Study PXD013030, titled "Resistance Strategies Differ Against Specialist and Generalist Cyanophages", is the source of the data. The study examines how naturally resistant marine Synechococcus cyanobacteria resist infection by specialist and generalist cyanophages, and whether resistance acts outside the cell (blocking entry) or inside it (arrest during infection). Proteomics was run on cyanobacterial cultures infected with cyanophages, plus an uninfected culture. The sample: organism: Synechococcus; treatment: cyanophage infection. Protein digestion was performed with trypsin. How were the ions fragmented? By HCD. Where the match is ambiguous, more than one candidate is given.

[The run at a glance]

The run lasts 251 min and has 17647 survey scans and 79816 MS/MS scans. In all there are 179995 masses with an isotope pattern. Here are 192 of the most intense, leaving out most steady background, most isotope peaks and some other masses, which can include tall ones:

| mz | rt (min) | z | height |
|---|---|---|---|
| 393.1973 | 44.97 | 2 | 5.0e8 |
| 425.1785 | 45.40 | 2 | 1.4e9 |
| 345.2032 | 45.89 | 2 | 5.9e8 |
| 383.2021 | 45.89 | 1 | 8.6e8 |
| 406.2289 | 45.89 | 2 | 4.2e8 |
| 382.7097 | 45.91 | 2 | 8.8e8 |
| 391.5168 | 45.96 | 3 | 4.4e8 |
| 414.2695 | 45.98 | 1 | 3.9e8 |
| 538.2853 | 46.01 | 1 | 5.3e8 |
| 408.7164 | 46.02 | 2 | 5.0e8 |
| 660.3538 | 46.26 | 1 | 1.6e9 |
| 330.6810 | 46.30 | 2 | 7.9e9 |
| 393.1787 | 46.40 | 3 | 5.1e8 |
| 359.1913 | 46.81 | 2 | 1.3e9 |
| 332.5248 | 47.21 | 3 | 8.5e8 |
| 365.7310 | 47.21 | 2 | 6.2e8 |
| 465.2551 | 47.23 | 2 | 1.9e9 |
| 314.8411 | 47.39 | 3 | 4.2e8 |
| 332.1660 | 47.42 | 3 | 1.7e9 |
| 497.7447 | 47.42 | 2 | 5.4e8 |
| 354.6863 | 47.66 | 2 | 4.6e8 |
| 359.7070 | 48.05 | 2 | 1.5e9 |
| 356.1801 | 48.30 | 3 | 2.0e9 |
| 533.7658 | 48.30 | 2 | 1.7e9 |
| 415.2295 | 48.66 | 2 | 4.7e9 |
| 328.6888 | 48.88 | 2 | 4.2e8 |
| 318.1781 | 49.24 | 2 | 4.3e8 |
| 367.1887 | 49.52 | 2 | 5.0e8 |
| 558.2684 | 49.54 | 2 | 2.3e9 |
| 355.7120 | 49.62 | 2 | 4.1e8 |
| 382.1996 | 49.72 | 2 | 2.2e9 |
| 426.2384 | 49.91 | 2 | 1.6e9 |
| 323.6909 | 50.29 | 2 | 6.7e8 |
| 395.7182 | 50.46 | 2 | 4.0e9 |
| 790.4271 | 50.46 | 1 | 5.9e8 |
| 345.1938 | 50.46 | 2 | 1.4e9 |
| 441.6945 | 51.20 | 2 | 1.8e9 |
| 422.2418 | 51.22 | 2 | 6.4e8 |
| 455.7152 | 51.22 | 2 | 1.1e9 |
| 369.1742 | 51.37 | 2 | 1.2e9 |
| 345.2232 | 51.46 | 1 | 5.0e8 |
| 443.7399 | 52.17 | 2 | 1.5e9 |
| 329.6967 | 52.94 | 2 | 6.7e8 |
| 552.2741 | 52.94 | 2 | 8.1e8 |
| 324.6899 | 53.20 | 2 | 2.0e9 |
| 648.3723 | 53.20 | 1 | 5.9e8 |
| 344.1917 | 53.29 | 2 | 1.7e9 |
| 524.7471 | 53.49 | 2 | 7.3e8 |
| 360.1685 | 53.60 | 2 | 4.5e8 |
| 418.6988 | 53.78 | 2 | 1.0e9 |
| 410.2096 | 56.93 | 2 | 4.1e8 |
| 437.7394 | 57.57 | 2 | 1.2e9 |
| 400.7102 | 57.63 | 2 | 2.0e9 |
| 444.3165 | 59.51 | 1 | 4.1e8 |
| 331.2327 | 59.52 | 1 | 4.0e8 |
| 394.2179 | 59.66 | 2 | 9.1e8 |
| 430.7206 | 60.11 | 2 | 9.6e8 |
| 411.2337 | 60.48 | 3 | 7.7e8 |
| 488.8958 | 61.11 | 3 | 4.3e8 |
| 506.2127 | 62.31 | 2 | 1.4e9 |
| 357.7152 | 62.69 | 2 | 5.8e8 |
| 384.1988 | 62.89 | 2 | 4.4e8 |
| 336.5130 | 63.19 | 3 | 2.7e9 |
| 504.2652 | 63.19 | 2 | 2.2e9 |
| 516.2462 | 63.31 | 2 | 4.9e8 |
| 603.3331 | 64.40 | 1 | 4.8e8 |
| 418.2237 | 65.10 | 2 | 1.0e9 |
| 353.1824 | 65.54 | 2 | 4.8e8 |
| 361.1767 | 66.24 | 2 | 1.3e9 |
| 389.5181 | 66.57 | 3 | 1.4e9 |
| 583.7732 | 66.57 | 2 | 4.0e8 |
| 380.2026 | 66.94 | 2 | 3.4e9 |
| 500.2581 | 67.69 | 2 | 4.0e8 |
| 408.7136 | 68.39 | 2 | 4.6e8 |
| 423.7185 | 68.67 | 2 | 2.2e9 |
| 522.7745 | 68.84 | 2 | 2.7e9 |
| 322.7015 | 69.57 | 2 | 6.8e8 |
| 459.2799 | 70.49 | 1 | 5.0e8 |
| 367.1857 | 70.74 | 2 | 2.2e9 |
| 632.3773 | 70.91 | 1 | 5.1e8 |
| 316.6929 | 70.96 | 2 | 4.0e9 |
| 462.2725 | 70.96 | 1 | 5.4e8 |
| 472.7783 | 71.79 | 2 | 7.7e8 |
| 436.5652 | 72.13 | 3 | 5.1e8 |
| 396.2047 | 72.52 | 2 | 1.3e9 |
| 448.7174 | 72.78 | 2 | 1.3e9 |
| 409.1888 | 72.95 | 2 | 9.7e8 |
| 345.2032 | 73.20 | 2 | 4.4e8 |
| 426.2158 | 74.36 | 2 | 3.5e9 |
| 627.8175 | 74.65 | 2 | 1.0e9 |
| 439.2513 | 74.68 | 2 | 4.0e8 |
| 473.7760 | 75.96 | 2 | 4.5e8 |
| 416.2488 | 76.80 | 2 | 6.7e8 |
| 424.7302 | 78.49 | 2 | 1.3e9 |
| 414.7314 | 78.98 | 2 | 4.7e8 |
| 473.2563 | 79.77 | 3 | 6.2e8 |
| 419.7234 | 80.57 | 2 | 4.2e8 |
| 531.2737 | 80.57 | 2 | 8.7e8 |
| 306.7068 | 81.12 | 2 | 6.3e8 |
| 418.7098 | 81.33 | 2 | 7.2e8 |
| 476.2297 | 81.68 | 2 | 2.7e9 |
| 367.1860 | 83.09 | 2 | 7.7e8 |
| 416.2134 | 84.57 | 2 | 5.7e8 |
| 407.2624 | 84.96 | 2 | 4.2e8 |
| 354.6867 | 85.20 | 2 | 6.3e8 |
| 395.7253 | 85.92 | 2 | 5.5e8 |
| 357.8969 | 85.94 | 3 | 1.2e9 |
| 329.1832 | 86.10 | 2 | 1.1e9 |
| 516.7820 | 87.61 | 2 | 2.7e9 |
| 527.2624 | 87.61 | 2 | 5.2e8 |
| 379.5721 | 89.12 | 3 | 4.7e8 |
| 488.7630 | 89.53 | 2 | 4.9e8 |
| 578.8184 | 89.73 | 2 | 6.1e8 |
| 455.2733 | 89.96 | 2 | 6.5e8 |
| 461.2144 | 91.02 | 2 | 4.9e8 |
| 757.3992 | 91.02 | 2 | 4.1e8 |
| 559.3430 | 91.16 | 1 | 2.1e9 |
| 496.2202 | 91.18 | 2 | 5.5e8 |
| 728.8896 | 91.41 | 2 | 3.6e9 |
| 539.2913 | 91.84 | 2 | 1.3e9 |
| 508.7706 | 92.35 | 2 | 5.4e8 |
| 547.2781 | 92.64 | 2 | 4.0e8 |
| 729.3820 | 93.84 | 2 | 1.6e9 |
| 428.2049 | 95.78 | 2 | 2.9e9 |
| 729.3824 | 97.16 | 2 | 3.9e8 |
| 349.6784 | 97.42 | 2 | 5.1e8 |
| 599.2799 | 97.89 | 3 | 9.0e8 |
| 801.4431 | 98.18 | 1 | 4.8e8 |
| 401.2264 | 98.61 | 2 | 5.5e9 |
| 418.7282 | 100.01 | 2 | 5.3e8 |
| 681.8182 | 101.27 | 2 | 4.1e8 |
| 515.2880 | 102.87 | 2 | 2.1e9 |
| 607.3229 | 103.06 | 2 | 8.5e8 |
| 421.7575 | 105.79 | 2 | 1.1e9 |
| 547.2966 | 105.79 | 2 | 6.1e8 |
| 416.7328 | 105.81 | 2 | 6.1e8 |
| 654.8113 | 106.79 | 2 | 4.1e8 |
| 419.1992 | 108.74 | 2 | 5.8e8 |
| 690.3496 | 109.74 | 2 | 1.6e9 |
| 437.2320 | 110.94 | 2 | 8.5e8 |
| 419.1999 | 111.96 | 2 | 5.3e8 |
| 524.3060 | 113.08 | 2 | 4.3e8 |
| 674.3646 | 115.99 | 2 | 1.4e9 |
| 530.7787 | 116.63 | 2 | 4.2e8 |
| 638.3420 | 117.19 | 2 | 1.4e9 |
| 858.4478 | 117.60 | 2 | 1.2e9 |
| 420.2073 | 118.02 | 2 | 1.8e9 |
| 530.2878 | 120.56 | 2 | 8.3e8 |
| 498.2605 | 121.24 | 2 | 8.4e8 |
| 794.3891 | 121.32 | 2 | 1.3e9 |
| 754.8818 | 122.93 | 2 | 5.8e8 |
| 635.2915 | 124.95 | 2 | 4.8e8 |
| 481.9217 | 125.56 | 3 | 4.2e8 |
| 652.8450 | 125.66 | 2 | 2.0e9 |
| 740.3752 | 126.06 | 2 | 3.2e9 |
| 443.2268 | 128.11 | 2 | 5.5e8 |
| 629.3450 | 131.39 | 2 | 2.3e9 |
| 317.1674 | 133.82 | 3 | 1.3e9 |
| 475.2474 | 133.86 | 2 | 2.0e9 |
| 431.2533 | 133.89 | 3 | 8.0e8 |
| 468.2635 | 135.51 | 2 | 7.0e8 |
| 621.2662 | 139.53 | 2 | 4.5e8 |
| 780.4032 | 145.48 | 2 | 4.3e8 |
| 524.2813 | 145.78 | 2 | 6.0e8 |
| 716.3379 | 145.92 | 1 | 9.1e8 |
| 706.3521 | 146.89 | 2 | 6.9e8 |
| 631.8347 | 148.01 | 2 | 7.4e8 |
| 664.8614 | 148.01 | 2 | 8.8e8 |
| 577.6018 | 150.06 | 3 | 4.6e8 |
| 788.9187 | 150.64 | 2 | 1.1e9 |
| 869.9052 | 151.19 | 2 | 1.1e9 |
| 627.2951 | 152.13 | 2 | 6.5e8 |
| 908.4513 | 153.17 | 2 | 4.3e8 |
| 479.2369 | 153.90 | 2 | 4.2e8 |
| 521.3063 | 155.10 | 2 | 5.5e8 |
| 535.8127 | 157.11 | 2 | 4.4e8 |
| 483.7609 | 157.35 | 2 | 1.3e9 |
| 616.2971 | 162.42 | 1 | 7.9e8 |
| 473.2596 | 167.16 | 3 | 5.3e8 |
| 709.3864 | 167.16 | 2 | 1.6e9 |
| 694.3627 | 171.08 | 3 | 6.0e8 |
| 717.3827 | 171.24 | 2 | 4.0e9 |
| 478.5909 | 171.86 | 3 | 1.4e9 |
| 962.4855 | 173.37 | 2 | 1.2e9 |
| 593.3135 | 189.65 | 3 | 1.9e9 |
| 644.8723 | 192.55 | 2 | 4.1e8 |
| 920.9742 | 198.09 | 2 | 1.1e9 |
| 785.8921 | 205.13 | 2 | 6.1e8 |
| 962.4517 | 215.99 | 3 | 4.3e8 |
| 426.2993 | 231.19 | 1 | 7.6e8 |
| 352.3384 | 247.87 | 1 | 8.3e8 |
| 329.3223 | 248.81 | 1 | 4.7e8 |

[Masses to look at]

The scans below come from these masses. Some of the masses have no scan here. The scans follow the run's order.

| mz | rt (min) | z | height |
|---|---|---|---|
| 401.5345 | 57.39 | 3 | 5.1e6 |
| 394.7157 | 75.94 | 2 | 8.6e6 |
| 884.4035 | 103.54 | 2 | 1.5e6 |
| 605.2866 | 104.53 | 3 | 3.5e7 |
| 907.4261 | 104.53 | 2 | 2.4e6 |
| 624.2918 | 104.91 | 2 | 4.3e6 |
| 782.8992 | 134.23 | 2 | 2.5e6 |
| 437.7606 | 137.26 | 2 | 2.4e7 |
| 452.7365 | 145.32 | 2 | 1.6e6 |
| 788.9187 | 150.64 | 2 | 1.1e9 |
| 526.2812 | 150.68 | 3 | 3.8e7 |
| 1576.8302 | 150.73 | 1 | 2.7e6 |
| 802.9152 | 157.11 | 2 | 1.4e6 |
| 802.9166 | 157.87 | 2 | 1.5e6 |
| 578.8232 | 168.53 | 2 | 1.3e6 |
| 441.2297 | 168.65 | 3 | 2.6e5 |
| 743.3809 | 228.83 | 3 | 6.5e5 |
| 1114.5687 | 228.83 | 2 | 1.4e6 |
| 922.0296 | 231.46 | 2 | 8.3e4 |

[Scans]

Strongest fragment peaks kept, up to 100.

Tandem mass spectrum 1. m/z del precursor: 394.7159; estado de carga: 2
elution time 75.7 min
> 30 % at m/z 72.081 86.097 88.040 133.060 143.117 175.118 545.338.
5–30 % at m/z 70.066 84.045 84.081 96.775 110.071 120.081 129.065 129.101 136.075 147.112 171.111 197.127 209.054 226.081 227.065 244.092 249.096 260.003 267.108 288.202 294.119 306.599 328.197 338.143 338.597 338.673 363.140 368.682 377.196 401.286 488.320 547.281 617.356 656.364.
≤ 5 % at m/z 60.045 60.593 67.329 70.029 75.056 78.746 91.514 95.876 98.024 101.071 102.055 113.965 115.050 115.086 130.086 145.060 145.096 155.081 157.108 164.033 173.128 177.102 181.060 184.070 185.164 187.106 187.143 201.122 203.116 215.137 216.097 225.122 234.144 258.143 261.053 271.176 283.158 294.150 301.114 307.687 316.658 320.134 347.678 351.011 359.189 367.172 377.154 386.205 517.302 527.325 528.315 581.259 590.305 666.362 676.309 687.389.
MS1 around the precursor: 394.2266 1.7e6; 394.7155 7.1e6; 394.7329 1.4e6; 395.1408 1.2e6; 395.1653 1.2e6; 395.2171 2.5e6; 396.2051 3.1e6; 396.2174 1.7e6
Leading candidate: DQGSLIR, 98%
Ions assigned: imm. S = 60.045 | imm. Q-NH3 = 84.045 | imm. L/I = 86.097 | a1 = 88.040 | imm. Q = 101.071 | internal GS = 145.060 | y1-H2O = 157.108 | internal SL-CO = 173.128 | y1 = 175.118 | internal SL = 201.122 | a2 = 216.097 | b2-H2O = 226.081 | b2-NH3 = 227.065 | b2 = 244.092 | internal GSL = 258.143 | y2-NH3 = 271.176 | y2 = 288.202 | b3 = 301.114 | y6-H2O^2+ = 328.197 | parent-NH3^2+ = 386.205 | y3 = 401.286 | y4 = 488.320 | y5-H2O = 527.325 | y5-NH3 = 528.315 | y5 = 545.338 | y6-NH3 = 656.364

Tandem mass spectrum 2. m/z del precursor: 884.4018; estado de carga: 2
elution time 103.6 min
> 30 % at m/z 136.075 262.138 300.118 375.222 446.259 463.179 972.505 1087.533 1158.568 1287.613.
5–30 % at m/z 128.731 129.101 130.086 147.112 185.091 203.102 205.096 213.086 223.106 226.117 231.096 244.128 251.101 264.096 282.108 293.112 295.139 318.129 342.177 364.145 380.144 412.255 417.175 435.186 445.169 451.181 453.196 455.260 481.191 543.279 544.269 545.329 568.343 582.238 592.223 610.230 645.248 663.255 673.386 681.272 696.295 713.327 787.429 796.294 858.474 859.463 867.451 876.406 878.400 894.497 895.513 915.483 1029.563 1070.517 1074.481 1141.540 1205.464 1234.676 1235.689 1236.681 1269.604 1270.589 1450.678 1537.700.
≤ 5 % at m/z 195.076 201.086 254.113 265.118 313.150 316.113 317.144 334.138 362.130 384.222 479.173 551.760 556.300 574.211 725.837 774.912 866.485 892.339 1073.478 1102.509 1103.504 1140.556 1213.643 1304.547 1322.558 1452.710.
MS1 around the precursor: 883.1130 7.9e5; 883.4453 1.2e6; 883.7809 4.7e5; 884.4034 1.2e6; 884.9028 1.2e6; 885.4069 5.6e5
Leading candidate: ETSYEADGGANQVAIDK, 99%
Ions assigned: y1-H2O = 129.101 | y1-NH3 = 130.086 | imm. Y = 136.075 | y1 = 147.112 | internal EA = 201.086 | a2 = 203.102 | b2-H2O = 213.086 | internal SY-CO = 223.106 | b2 = 231.096 | y2-H2O = 244.128 | internal SY = 251.101 | y2 = 262.138 | internal YE-CO = 265.118 | internal YE = 293.112 | b3-H2O = 300.118 | internal EAD = 316.113 | b3 = 318.129 | internal NQV = 342.177 | internal SYE-H2O = 362.130 | y3 = 375.222 | internal SYE = 380.144 | internal QVAI = 412.255 | y4 = 446.259 | internal SYEA = 451.181 | a4 = 453.196 | b4-H2O = 463.179 | internal YEAD = 479.173 | b4 = 481.191 | y11^2+ = 544.269 | y5 = 545.329 | a5 = 582.238 | b5-H2O = 592.223 | b5 = 610.230 | b6-H2O = 663.255 | y6 = 673.386 | b6 = 681.272 | y14^2+ = 725.837 | y7 = 787.429 | b7 = 796.294 | y9 = 915.483 | y10 = 972.505 | y11-NH3 = 1070.517 | y11 = 1087.533 | y12-H2O = 1140.556 | y12-NH3 = 1141.540 | y12 = 1158.568 | b12-H2O = 1205.464 | y13-H2O = 1269.604 | y13-NH3 = 1270.589 | y13 = 1287.613 | y14 = 1450.678 | y15 = 1537.700

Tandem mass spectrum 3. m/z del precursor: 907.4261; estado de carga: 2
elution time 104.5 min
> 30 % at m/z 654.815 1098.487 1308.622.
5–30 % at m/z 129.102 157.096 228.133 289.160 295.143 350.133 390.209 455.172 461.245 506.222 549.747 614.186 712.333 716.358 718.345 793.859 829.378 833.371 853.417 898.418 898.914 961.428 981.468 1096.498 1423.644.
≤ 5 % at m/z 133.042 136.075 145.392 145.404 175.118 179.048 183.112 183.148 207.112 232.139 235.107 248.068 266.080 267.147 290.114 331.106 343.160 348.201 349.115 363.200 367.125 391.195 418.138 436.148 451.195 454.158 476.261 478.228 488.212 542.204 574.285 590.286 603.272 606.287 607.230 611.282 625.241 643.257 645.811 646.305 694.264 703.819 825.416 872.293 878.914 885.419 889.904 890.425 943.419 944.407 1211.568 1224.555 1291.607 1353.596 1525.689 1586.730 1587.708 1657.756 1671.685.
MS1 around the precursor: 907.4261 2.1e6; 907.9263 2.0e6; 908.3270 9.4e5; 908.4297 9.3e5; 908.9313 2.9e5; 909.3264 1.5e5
Leading candidate: GVAYDPIHQDQEATGGR, 99%
Ions assigned: a2 = 129.102 | imm. Y = 136.075 | b2 = 157.096 | y1 = 175.118 | internal AY-CO = 207.112 | b3 = 228.133 | y2 = 232.139 | internal AY = 235.107 | y3 = 289.160 | internal PIH = 348.201 | internal AYD = 350.133 | a4 = 363.200 | y4 = 390.209 | b4 = 391.195 | y5 = 461.245 | internal PIHQ = 476.261 | a5 = 478.228 | b5-H2O = 488.212 | b5 = 506.222 | y10^2+ = 549.747 | y6 = 590.286 | b6 = 603.272 | y11^2+ = 606.287 | y12-H2O^2+ = 645.811 | y12-NH3^2+ = 646.305 | y12^2+ = 654.815 | b13-H2O^2+ = 703.819 | y13^2+ = 712.333 | b7 = 716.358 | y7 = 718.345 | y14^2+ = 793.859 | a8 = 825.416 | y15^2+ = 829.378 | y8 = 833.371 | b8 = 853.417 | y16^2+ = 878.914 | parent-H2O^2+ = 898.418 | parent-NH3^2+ = 898.914 | y9-H2O = 943.419 | y9-NH3 = 944.407 | y9 = 961.428 | b9 = 981.468 | b10 = 1096.498 | y10 = 1098.487 | y11 = 1211.568 | b11 = 1224.555 | y12-NH3 = 1291.607 | y12 = 1308.622 | b12 = 1353.596 | y13 = 1423.644 | b14 = 1525.689 | y15 = 1657.756

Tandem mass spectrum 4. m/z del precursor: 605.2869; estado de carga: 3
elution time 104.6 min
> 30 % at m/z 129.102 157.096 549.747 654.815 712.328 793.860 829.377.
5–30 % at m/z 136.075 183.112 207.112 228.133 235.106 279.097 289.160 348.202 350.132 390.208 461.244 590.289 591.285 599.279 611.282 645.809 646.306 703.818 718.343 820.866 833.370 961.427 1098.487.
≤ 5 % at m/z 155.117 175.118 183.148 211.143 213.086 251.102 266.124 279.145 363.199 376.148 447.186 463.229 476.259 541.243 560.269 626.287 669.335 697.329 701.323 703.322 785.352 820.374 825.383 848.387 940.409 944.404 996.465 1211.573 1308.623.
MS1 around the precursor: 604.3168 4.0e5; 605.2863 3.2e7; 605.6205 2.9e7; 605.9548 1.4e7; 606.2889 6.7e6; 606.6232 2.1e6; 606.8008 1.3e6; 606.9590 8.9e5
Same neutral mass as scan 3, at another charge and at about the same time. Shared peaks include that scan's y10, y10^2+, y11, y12, y12^2+, y13^2+, y14^2+ and y15^2+.
Leading candidate: GVAYDPIHQDQEATGGR, 99%
Ions assigned: a2 = 129.102 | imm. Y = 136.075 | b2 = 157.096 | y1 = 175.118 | internal PI-CO = 183.148 | internal AY-CO = 207.112 | internal PI = 211.143 | internal DP = 213.086 | b3 = 228.133 | internal AY = 235.106 | internal YD-CO = 251.102 | internal HQ = 266.124 | internal YD = 279.097 | y3 = 289.160 | internal PIH = 348.202 | internal AYD = 350.132 | internal YDP = 376.148 | y4 = 390.208 | internal AYDP = 447.186 | y5 = 461.244 | internal DPIH = 463.229 | internal PIHQ = 476.259 | y10^2+ = 549.747 | y6 = 590.289 | internal PIHQD = 591.285 | parent-H2O^3+ = 599.279 | y12-H2O^2+ = 645.809 | y12-NH3^2+ = 646.306 | y12^2+ = 654.815 | y7-NH3 = 701.323 | y13-H2O^2+ = 703.322 | b13-H2O^2+ = 703.818 | y13^2+ = 712.328 | y7 = 718.343 | y14-NH3^2+ = 785.352 | y14^2+ = 793.860 | b16^2+ = 820.374 | y15-NH3^2+ = 820.866 | y15^2+ = 829.377 | y8 = 833.370 | y9-NH3 = 944.404 | y9 = 961.427 | y10 = 1098.487 | y11 = 1211.573 | y12 = 1308.623

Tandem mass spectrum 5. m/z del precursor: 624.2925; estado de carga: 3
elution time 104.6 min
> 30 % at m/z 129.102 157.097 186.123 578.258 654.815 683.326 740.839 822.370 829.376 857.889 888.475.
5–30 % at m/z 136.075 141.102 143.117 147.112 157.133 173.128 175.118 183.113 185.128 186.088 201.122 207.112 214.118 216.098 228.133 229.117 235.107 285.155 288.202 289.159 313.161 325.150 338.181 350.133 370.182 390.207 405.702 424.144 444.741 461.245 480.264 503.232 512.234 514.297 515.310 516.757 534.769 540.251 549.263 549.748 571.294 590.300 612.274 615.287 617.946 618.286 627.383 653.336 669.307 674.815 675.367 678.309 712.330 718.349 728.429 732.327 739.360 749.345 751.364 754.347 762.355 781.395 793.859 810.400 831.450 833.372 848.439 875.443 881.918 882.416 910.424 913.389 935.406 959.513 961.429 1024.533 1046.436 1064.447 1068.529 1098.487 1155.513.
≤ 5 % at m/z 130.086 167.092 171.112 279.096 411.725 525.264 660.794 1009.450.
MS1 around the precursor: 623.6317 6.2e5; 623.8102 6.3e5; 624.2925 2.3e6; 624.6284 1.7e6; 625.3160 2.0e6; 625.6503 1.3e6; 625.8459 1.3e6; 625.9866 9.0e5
Relative to scan 4, this peptide measures about 57.02 Da heavier. Shared peaks include that scan's b3, y1, y3, y4, y5, y7, y8 and y9. Moved by the same mass, divided by the ion's charge: scan 4's y10 to 1155.513, y10^2+ to 578.258, y12^2+ to 683.326, y13^2+ to 740.839, y14^2+ to 822.370.
Leading candidate: GVAYDPIH(cam)QDQEATGGR, 50%; GVAYD(cam)PIHQDQEATGGR, 15%; (cam)-GVAYDPIHQDQEATGGR, 5%; something unlisted, 30%
Ions assigned for the first candidate: a2 = 129.102 | imm. Y = 136.075 | internal VA-CO = 143.117 | b2 = 157.097 | internal VA = 171.112 | y1 = 175.118 | internal AY-CO = 207.112 | internal TGG = 216.098 | b3 = 228.133 | internal AY = 235.107 | internal YD = 279.096 | y3 = 289.159 | internal AYD = 350.133 | y4 = 390.207 | y5 = 461.245 | y10^2+ = 578.258 | parent-H2O^3+ = 618.286 | y12-NH3^2+ = 674.815 | y12^2+ = 683.326 | y7 = 718.349 | b13-H2O^2+ = 732.327 | y13^2+ = 740.839 | y14^2+ = 822.370 | y8 = 833.372 | y15^2+ = 857.889 | y9 = 961.429 | y10 = 1155.513

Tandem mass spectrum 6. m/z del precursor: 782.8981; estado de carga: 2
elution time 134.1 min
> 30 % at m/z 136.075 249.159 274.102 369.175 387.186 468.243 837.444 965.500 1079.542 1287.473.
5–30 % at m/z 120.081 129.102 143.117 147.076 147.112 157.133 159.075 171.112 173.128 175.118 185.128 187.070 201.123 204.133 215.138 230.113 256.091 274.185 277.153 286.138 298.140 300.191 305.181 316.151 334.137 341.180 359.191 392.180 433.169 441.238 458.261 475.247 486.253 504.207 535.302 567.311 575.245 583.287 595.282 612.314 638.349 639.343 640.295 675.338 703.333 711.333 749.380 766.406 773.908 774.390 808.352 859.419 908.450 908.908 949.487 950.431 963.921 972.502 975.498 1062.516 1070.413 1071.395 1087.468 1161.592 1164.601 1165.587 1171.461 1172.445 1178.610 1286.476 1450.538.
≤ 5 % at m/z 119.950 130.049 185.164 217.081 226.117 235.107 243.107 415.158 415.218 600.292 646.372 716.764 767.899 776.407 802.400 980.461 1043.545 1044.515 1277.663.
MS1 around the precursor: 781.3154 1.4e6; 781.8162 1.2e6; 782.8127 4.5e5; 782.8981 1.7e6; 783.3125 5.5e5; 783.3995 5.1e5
Leading candidate: no peptide assigned

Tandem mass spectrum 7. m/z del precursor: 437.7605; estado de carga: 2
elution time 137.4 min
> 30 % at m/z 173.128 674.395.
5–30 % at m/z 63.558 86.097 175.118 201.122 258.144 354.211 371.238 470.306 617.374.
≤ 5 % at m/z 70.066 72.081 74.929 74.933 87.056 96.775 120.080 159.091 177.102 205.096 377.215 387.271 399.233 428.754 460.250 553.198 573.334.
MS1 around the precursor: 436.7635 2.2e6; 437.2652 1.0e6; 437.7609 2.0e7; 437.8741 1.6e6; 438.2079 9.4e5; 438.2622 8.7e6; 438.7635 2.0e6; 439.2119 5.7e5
Leading candidate: SLGFVPVR, 99%
Ions assigned: imm. P = 70.066 | imm. V = 72.081 | imm. L/I = 86.097 | imm. F = 120.080 | a2 = 173.128 | y1 = 175.118 | internal GF-CO = 177.102 | b2 = 201.122 | internal GF = 205.096 | b3 = 258.144 | y3-NH3 = 354.211 | y3 = 371.238 | parent-H2O^2+ = 428.754 | y4 = 470.306 | y5 = 617.374 | y6 = 674.395

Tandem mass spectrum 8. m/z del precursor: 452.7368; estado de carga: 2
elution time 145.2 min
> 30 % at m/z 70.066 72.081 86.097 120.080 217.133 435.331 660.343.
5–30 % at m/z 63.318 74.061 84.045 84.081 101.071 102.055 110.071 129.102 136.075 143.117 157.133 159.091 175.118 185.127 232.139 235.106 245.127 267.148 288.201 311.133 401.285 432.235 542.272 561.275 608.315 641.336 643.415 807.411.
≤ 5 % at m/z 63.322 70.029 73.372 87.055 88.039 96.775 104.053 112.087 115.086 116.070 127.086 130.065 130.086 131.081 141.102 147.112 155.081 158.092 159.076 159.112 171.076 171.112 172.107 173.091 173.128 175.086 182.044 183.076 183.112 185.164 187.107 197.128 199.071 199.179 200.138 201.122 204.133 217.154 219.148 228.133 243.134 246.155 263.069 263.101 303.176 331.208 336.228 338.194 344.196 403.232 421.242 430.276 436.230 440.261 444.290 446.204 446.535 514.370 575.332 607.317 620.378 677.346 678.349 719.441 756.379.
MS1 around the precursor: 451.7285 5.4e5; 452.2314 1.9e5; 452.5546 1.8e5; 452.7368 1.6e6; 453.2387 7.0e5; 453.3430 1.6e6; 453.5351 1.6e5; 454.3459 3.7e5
Leading candidate: PFVEWAR, 99%
Ions assigned: imm. P = 70.066 | imm. V = 72.081 | imm. E-H2O = 84.045 | imm. E = 102.055 | imm. R-NH3 = 112.087 | imm. F = 120.080 | y1-NH3 = 158.092 | imm. W = 159.091 | y1 = 175.118 | a2 = 217.133 | b2 = 245.127 | y2 = 246.155 | b3 = 344.196 | y3 = 432.235 | y4 = 561.275 | y5 = 660.343 | y6 = 807.411

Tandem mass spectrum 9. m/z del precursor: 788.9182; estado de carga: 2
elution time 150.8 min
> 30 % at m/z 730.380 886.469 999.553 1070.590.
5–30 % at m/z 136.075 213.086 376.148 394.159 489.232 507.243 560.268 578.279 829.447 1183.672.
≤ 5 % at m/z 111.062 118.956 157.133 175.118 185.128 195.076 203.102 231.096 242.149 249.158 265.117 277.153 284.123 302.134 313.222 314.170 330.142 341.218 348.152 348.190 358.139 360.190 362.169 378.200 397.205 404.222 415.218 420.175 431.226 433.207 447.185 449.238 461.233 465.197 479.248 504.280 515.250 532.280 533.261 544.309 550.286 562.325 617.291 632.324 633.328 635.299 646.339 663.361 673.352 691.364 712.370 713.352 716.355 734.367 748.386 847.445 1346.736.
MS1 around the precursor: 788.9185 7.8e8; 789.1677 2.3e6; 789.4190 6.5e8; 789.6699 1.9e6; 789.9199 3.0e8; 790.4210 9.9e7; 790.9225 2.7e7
Leading candidate: ETYIALGVPTQSAAR, 99%
Ions assigned: imm. Y = 136.075 | internal IA-CO = 157.133 | y1 = 175.118 | internal IA = 185.128 | a2 = 203.102 | b2-H2O = 213.086 | b2 = 231.096 | internal ALG = 242.149 | internal YI-CO = 249.158 | internal TY = 265.117 | internal YI = 277.153 | internal ALGV = 341.218 | internal YIA = 348.190 | internal TYI-H2O = 360.190 | b3-H2O = 376.148 | internal TYI = 378.200 | b3 = 394.159 | y4 = 404.222 | internal TYIA = 449.238 | a4 = 479.248 | b4-H2O = 489.232 | b4 = 507.243 | y5-NH3 = 515.250 | y5 = 532.280 | a5 = 550.286 | b5-H2O = 560.268 | b5 = 578.279 | y6 = 633.328 | b6-H2O = 673.352 | b6 = 691.364 | y7-H2O = 712.370 | y7-NH3 = 713.352 | y7 = 730.380 | b7 = 748.386 | y8 = 829.447 | b8 = 847.445 | y9 = 886.469 | y10 = 999.553 | y11 = 1070.590 | y12 = 1183.672 | y13 = 1346.736

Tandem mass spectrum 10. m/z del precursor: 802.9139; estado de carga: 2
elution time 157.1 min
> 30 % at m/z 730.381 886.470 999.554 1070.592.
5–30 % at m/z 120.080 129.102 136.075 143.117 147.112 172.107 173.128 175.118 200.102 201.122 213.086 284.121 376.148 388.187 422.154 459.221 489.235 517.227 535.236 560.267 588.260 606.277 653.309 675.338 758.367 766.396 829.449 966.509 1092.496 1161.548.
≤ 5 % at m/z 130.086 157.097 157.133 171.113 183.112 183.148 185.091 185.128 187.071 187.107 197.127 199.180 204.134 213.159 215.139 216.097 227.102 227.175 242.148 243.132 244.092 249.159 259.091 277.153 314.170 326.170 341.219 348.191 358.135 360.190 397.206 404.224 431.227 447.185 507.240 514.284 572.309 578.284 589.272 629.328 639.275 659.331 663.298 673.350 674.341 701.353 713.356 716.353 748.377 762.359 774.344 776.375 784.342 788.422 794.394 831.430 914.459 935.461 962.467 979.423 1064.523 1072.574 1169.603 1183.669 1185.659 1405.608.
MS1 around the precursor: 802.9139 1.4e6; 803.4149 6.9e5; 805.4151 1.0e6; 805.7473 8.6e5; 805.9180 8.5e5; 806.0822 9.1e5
Relative to scan 9, this peptide measures about 27.99 Da heavier. The peaks in common include scan 9's y1, y4, y7, y8, y9, y10, y11 and y12. Moved by the same mass: scan 9's b2 to 259.091, b3 to 422.154, b4 to 535.236, b5 to 606.277, b7 to 776.375.
Leading candidate: ET(fo)YIALGVPTQSAAR, 60%; (fo)-ETYIALGVPTQSAAR, 20%; something unlisted, 20%
Ions assigned for the first candidate: internal GV-CO = 129.102 | imm. Y = 136.075 | internal LG-CO = 143.117 | internal GV = 157.097 | internal IA-CO = 157.133 | internal LG = 171.113 | y1 = 175.118 | internal IA = 185.128 | internal VP = 197.127 | internal QS = 216.097 | internal ALG = 242.148 | internal YI-CO = 249.159 | b2 = 259.091 | internal YI = 277.153 | internal ALGV = 341.219 | internal YIA = 348.191 | y4 = 404.224 | b3 = 422.154 | a4 = 507.240 | b4-H2O = 517.227 | b4 = 535.236 | b5-H2O = 588.260 | b5 = 606.277 | b6-H2O = 701.353 | y7-NH3 = 713.356 | y7 = 730.381 | b7-H2O = 758.367 | b7 = 776.375 | parent-NH3^2+ = 794.394 | y8 = 829.449 | y9 = 886.470 | y10 = 999.554 | y11 = 1070.592 | y12 = 1183.669

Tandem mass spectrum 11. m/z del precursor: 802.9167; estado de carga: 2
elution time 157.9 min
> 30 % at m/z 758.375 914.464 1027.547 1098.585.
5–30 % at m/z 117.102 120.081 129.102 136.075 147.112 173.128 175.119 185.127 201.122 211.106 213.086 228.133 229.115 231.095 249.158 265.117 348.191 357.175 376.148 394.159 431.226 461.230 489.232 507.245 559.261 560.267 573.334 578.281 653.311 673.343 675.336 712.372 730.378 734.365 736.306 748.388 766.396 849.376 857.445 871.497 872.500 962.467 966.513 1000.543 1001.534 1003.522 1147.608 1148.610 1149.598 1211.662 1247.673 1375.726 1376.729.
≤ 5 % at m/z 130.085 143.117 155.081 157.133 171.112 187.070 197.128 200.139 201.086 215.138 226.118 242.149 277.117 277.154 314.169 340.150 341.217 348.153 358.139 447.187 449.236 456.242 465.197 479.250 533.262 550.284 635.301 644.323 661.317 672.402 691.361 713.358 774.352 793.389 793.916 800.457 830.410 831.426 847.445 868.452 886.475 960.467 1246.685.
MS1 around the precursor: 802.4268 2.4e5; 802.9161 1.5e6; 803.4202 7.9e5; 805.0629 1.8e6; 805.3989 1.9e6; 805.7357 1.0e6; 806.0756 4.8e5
Compared with scan 9, the neutral mass is about 28.00 Da heavier. Recurring here: that scan's b2, b3, b4, b5, b6, b7, b8 and y1. Moved by the same mass: scan 9's y6 to 661.317, y7 to 758.375, y8 to 857.445, y9 to 914.464, y10 to 1027.547.
Leading candidate: ETYIALGVPT(fo)QSAAR, 75%; ETYIALGVPTQS(fo)AAR, 15%
Ions assigned for the first candidate: imm. Y = 136.075 | internal LG-CO = 143.117 | internal IA-CO = 157.133 | internal LG = 171.112 | y1 = 175.119 | internal IA = 185.127 | internal VP = 197.128 | b2-H2O = 213.086 | b2 = 231.095 | internal ALG = 242.149 | internal YI-CO = 249.158 | internal TY = 265.117 | internal YI = 277.154 | internal ALGV = 341.217 | internal YIA = 348.191 | b3-H2O = 376.148 | b3 = 394.159 | internal TYIA = 449.236 | a4 = 479.250 | b4-H2O = 489.232 | b4 = 507.245 | a5 = 550.284 | b5-H2O = 560.267 | b5 = 578.281 | y6 = 661.317 | b6-H2O = 673.343 | b6 = 691.361 | b7-H2O = 730.378 | b7 = 748.388 | y7 = 758.375 | parent-H2O^2+ = 793.916 | b8 = 847.445 | y8 = 857.445 | y9 = 914.464 | y10 = 1027.547 | y11 = 1098.585 | y12 = 1211.662

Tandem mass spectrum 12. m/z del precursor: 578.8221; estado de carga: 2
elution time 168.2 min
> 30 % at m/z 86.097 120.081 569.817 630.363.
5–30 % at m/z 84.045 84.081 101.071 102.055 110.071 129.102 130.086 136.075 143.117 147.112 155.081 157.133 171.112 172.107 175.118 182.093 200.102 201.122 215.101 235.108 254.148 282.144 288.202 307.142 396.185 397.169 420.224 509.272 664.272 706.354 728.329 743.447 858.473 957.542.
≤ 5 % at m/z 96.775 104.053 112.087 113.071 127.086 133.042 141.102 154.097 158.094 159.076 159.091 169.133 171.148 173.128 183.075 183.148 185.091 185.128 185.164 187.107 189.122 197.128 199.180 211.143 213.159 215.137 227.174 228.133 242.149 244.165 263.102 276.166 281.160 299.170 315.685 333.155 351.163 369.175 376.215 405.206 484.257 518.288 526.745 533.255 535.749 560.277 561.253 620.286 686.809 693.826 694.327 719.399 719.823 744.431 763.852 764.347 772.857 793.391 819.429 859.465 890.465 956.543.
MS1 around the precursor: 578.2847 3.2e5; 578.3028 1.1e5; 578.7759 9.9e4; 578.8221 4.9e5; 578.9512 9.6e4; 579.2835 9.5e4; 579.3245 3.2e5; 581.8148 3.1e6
Leading candidate: QAVDLPLLC(cam)K, 99%
Ions assigned: imm. Q-NH3 = 84.045 | imm. K-NH3 = 84.081 | imm. L/I = 86.097 | a1 = 101.071 | y1-H2O = 129.102 | y1-NH3 = 130.086 | imm. C(cam) = 133.042 | internal AV-CO = 143.117 | y1 = 147.112 | internal AV = 171.112 | a2 = 172.107 | b2-H2O = 182.093 | b2-NH3 = 183.075 | internal LP-CO = 183.148 | internal VD-CO = 187.107 | internal LL-CO = 199.180 | b2 = 200.102 | internal LP = 211.143 | internal VD = 215.101 | internal LL = 227.174 | b3-H2O = 281.160 | b3-NH3 = 282.144 | b3 = 299.170 | y2 = 307.142 | y5^2+ = 315.685 | b4-H2O = 396.185 | b4-NH3 = 397.169 | y3 = 420.224 | internal PLLC(cam) = 484.257 | b5-H2O = 509.272 | parent-H2O^2+ = 569.817 | y5 = 630.363 | b7-H2O = 719.399 | y6 = 743.447 | y7 = 858.473 | y8 = 957.542

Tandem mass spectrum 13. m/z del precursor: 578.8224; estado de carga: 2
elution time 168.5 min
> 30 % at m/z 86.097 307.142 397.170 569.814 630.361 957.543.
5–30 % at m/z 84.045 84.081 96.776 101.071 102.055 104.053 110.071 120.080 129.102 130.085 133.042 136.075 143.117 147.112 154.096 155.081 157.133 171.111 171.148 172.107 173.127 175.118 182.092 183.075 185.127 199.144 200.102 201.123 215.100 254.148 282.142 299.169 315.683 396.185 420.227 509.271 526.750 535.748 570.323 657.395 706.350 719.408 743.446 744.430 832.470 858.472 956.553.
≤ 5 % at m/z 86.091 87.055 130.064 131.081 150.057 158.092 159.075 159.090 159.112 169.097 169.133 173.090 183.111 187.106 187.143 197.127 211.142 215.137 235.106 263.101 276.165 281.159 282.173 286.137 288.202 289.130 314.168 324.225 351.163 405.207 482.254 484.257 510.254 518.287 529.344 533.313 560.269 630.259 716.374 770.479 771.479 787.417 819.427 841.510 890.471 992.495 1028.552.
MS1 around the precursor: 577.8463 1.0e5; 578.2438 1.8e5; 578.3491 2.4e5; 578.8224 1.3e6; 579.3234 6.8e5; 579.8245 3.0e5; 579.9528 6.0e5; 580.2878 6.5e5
The same precursor as scan 12 and at about the same time. Recurring here: scan 12's y1, y2, y3, y5, y5^2+, y6, y7 and y8.
Leading candidate: QAVDLPLLC(cam)K, 99%
Ions assigned: imm. Q-NH3 = 84.045 | imm. K-NH3 = 84.081 | imm. L/I = 86.097 | a1 = 101.071 | y1-H2O = 129.102 | y1-NH3 = 130.085 | imm. C(cam) = 133.042 | internal AV-CO = 143.117 | y1 = 147.112 | internal AV = 171.111 | a2 = 172.107 | b2-H2O = 182.092 | b2-NH3 = 183.075 | internal VD-CO = 187.106 | b2 = 200.102 | internal LP = 211.142 | internal VD = 215.100 | b3-H2O = 281.159 | b3-NH3 = 282.142 | internal AVD = 286.137 | y2-H2O = 289.130 | b3 = 299.169 | y2 = 307.142 | y5^2+ = 315.683 | internal LPL = 324.225 | b4-H2O = 396.185 | b4-NH3 = 397.170 | y3 = 420.227 | internal PLLC(cam) = 484.257 | b5-H2O = 509.271 | b5-NH3 = 510.254 | y4 = 533.313 | parent-H2O^2+ = 569.814 | y5 = 630.361 | b7-H2O = 719.408 | y6 = 743.446 | y7 = 858.472 | y8 = 957.543

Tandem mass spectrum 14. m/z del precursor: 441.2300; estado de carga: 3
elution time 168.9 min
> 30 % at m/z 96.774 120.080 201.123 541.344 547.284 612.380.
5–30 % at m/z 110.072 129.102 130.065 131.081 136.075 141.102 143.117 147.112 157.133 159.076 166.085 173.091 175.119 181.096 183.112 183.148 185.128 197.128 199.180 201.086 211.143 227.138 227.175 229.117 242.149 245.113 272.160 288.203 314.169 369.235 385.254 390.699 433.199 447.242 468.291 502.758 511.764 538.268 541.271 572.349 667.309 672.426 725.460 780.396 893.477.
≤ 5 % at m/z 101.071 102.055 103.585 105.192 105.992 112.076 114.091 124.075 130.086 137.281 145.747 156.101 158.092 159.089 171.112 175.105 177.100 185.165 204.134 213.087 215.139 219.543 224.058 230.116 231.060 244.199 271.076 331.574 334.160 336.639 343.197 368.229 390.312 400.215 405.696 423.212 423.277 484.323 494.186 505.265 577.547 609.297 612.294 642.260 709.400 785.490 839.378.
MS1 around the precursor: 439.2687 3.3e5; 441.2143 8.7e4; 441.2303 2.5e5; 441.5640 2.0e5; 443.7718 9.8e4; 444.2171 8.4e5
Leading candidate: DLAELIEHRPE, 99%
Ions assigned: imm. E = 102.055 | imm. H = 110.072 | a2 = 201.123 | b2 = 229.117 | y2 = 245.113 | a3 = 272.160 | internal LAE = 314.169 | y5^2+ = 334.160 | y6^2+ = 390.699 | y7^2+ = 447.242 | y8-H2O^2+ = 502.758 | y8^2+ = 511.764 | y4 = 538.268 | y9^2+ = 547.284 | y5 = 667.309 | y6 = 780.396 | y7 = 893.477

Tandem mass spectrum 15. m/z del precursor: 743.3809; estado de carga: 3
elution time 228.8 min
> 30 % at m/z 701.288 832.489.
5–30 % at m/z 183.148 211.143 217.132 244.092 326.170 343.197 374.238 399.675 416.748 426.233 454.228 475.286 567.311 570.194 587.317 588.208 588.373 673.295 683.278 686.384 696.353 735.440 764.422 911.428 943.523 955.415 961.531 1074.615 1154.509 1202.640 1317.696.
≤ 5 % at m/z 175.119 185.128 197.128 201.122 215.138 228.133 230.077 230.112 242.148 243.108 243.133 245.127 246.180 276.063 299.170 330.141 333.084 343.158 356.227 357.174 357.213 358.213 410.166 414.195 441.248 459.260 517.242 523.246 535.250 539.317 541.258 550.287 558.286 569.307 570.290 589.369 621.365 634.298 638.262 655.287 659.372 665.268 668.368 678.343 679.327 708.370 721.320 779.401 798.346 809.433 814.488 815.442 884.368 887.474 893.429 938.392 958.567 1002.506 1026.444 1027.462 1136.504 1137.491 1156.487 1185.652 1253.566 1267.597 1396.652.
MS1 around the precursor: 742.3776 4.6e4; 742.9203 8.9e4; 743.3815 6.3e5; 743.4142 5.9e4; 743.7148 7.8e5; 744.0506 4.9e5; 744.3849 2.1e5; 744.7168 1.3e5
Leading candidate: C(cam)DGPSALPLDQLEPFLTQVK, 99%
Ions assigned: internal LP-CO = 183.148 | internal AL = 185.128 | internal LT-H2O = 197.128 | internal LP = 211.143 | internal LT = 215.138 | internal PF-CO = 217.132 | internal QV = 228.133 | internal TQ = 230.112 | internal QL = 242.148 | internal LE = 243.133 | internal DQ = 244.092 | internal PF = 245.127 | y2 = 246.180 | b2 = 276.063 | internal PLD = 326.170 | b3 = 333.084 | internal LTQ = 343.197 | y3-H2O = 356.227 | internal LDQ = 357.174 | y3-NH3 = 357.213 | internal PFL = 358.213 | y3 = 374.238 | y7^2+ = 416.748 | internal PLDQ = 454.228 | internal PFLT = 459.260 | y4 = 475.286 | internal PLDQL = 567.311 | b6-H2O = 570.194 | internal PFLTQ = 587.317 | b6 = 588.208 | y5 = 588.373 | a7 = 673.295 | b7-H2O = 683.278 | internal PFLTQV = 686.384 | internal PLDQLE = 696.353 | b7 = 701.288 | y6 = 735.440 | y13^2+ = 764.422 | b8 = 798.346 | y7-H2O = 814.488 | y7 = 832.489 | b9 = 911.428 | y8-H2O = 943.523 | y8 = 961.531 | b10 = 1026.444 | y9 = 1074.615 | b11-H2O = 1136.504 | b11-NH3 = 1137.491 | b11 = 1154.509 | y10-NH3 = 1185.652 | b12 = 1267.597 | y11 = 1317.696 | b13 = 1396.652

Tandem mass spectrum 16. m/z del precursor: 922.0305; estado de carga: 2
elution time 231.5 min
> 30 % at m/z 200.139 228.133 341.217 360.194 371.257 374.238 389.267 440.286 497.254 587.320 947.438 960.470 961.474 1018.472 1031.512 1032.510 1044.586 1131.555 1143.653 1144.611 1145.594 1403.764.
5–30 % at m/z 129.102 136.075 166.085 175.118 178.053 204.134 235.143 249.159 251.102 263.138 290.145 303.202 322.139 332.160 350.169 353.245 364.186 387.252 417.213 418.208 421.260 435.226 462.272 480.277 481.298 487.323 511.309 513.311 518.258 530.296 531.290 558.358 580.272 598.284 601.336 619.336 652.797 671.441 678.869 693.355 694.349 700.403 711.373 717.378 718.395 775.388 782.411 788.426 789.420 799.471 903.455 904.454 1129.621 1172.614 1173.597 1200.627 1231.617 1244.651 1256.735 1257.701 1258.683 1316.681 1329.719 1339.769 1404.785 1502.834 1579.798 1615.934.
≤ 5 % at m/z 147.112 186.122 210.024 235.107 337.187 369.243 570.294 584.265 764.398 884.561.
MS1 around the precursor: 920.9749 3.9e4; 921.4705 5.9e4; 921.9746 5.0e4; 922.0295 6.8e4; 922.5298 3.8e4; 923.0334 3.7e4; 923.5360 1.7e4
Leading candidate: (cam)-VALVM(ox)IVC(cam)NVIAIAVGK, 65%; something unlisted, 35%
Ions assigned: a1 = 129.102 | y1 = 147.112 | y2-H2O = 186.122 | a2 = 200.139 | y2 = 204.134 | b2 = 228.133 | y3 = 303.202 | b3 = 341.217 | internal LVM(ox) = 360.194 | y4 = 374.238 | b4 = 440.286 | y5 = 487.323 | y6 = 558.358 | b5 = 587.320 | y7 = 671.441 | b6 = 700.403 | b7 = 799.471 | y9 = 884.561 | y10 = 1044.586 | y11 = 1143.653 | a10 = 1144.611 | b10 = 1172.614 | y12 = 1256.735 | y13-CH4SO = 1339.769 | y13 = 1403.764 | y14 = 1502.834 | y15 = 1615.934

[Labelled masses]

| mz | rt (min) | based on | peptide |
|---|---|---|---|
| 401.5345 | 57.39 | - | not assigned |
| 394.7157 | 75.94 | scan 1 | DQGSLIR |
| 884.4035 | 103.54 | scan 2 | ETSYEADGGANQVAIDK |
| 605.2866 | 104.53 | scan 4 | GVAYDPIHQDQEATGGR |
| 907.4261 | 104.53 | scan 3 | GVAYDPIHQDQEATGGR |
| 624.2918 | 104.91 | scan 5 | GVAYDPIH(cam)QDQEATGGR (uncertain) |
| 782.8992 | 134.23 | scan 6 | not assigned |
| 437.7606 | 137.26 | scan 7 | SLGFVPVR |
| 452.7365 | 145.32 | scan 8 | PFVEWAR |
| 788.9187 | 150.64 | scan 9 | ETYIALGVPTQSAAR |
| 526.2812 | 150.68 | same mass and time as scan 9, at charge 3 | ETYIALGVPTQSAAR |
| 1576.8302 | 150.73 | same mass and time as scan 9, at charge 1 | ETYIALGVPTQSAAR |
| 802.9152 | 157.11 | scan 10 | ET(fo)YIALGVPTQSAAR (uncertain) |
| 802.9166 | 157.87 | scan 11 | ETYIALGVPT(fo)QSAAR (site uncertain) |
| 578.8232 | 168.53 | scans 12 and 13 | QAVDLPLLC(cam)K |
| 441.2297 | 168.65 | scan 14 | DLAELIEHRPE |
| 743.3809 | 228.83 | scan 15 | C(cam)DGPSALPLDQLEPFLTQVK |
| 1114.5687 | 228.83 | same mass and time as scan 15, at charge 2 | C(cam)DGPSALPLDQLEPFLTQVK |
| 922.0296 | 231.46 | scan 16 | (cam)-VALVM(ox)IVC(cam)NVIAIAVGK (uncertain) |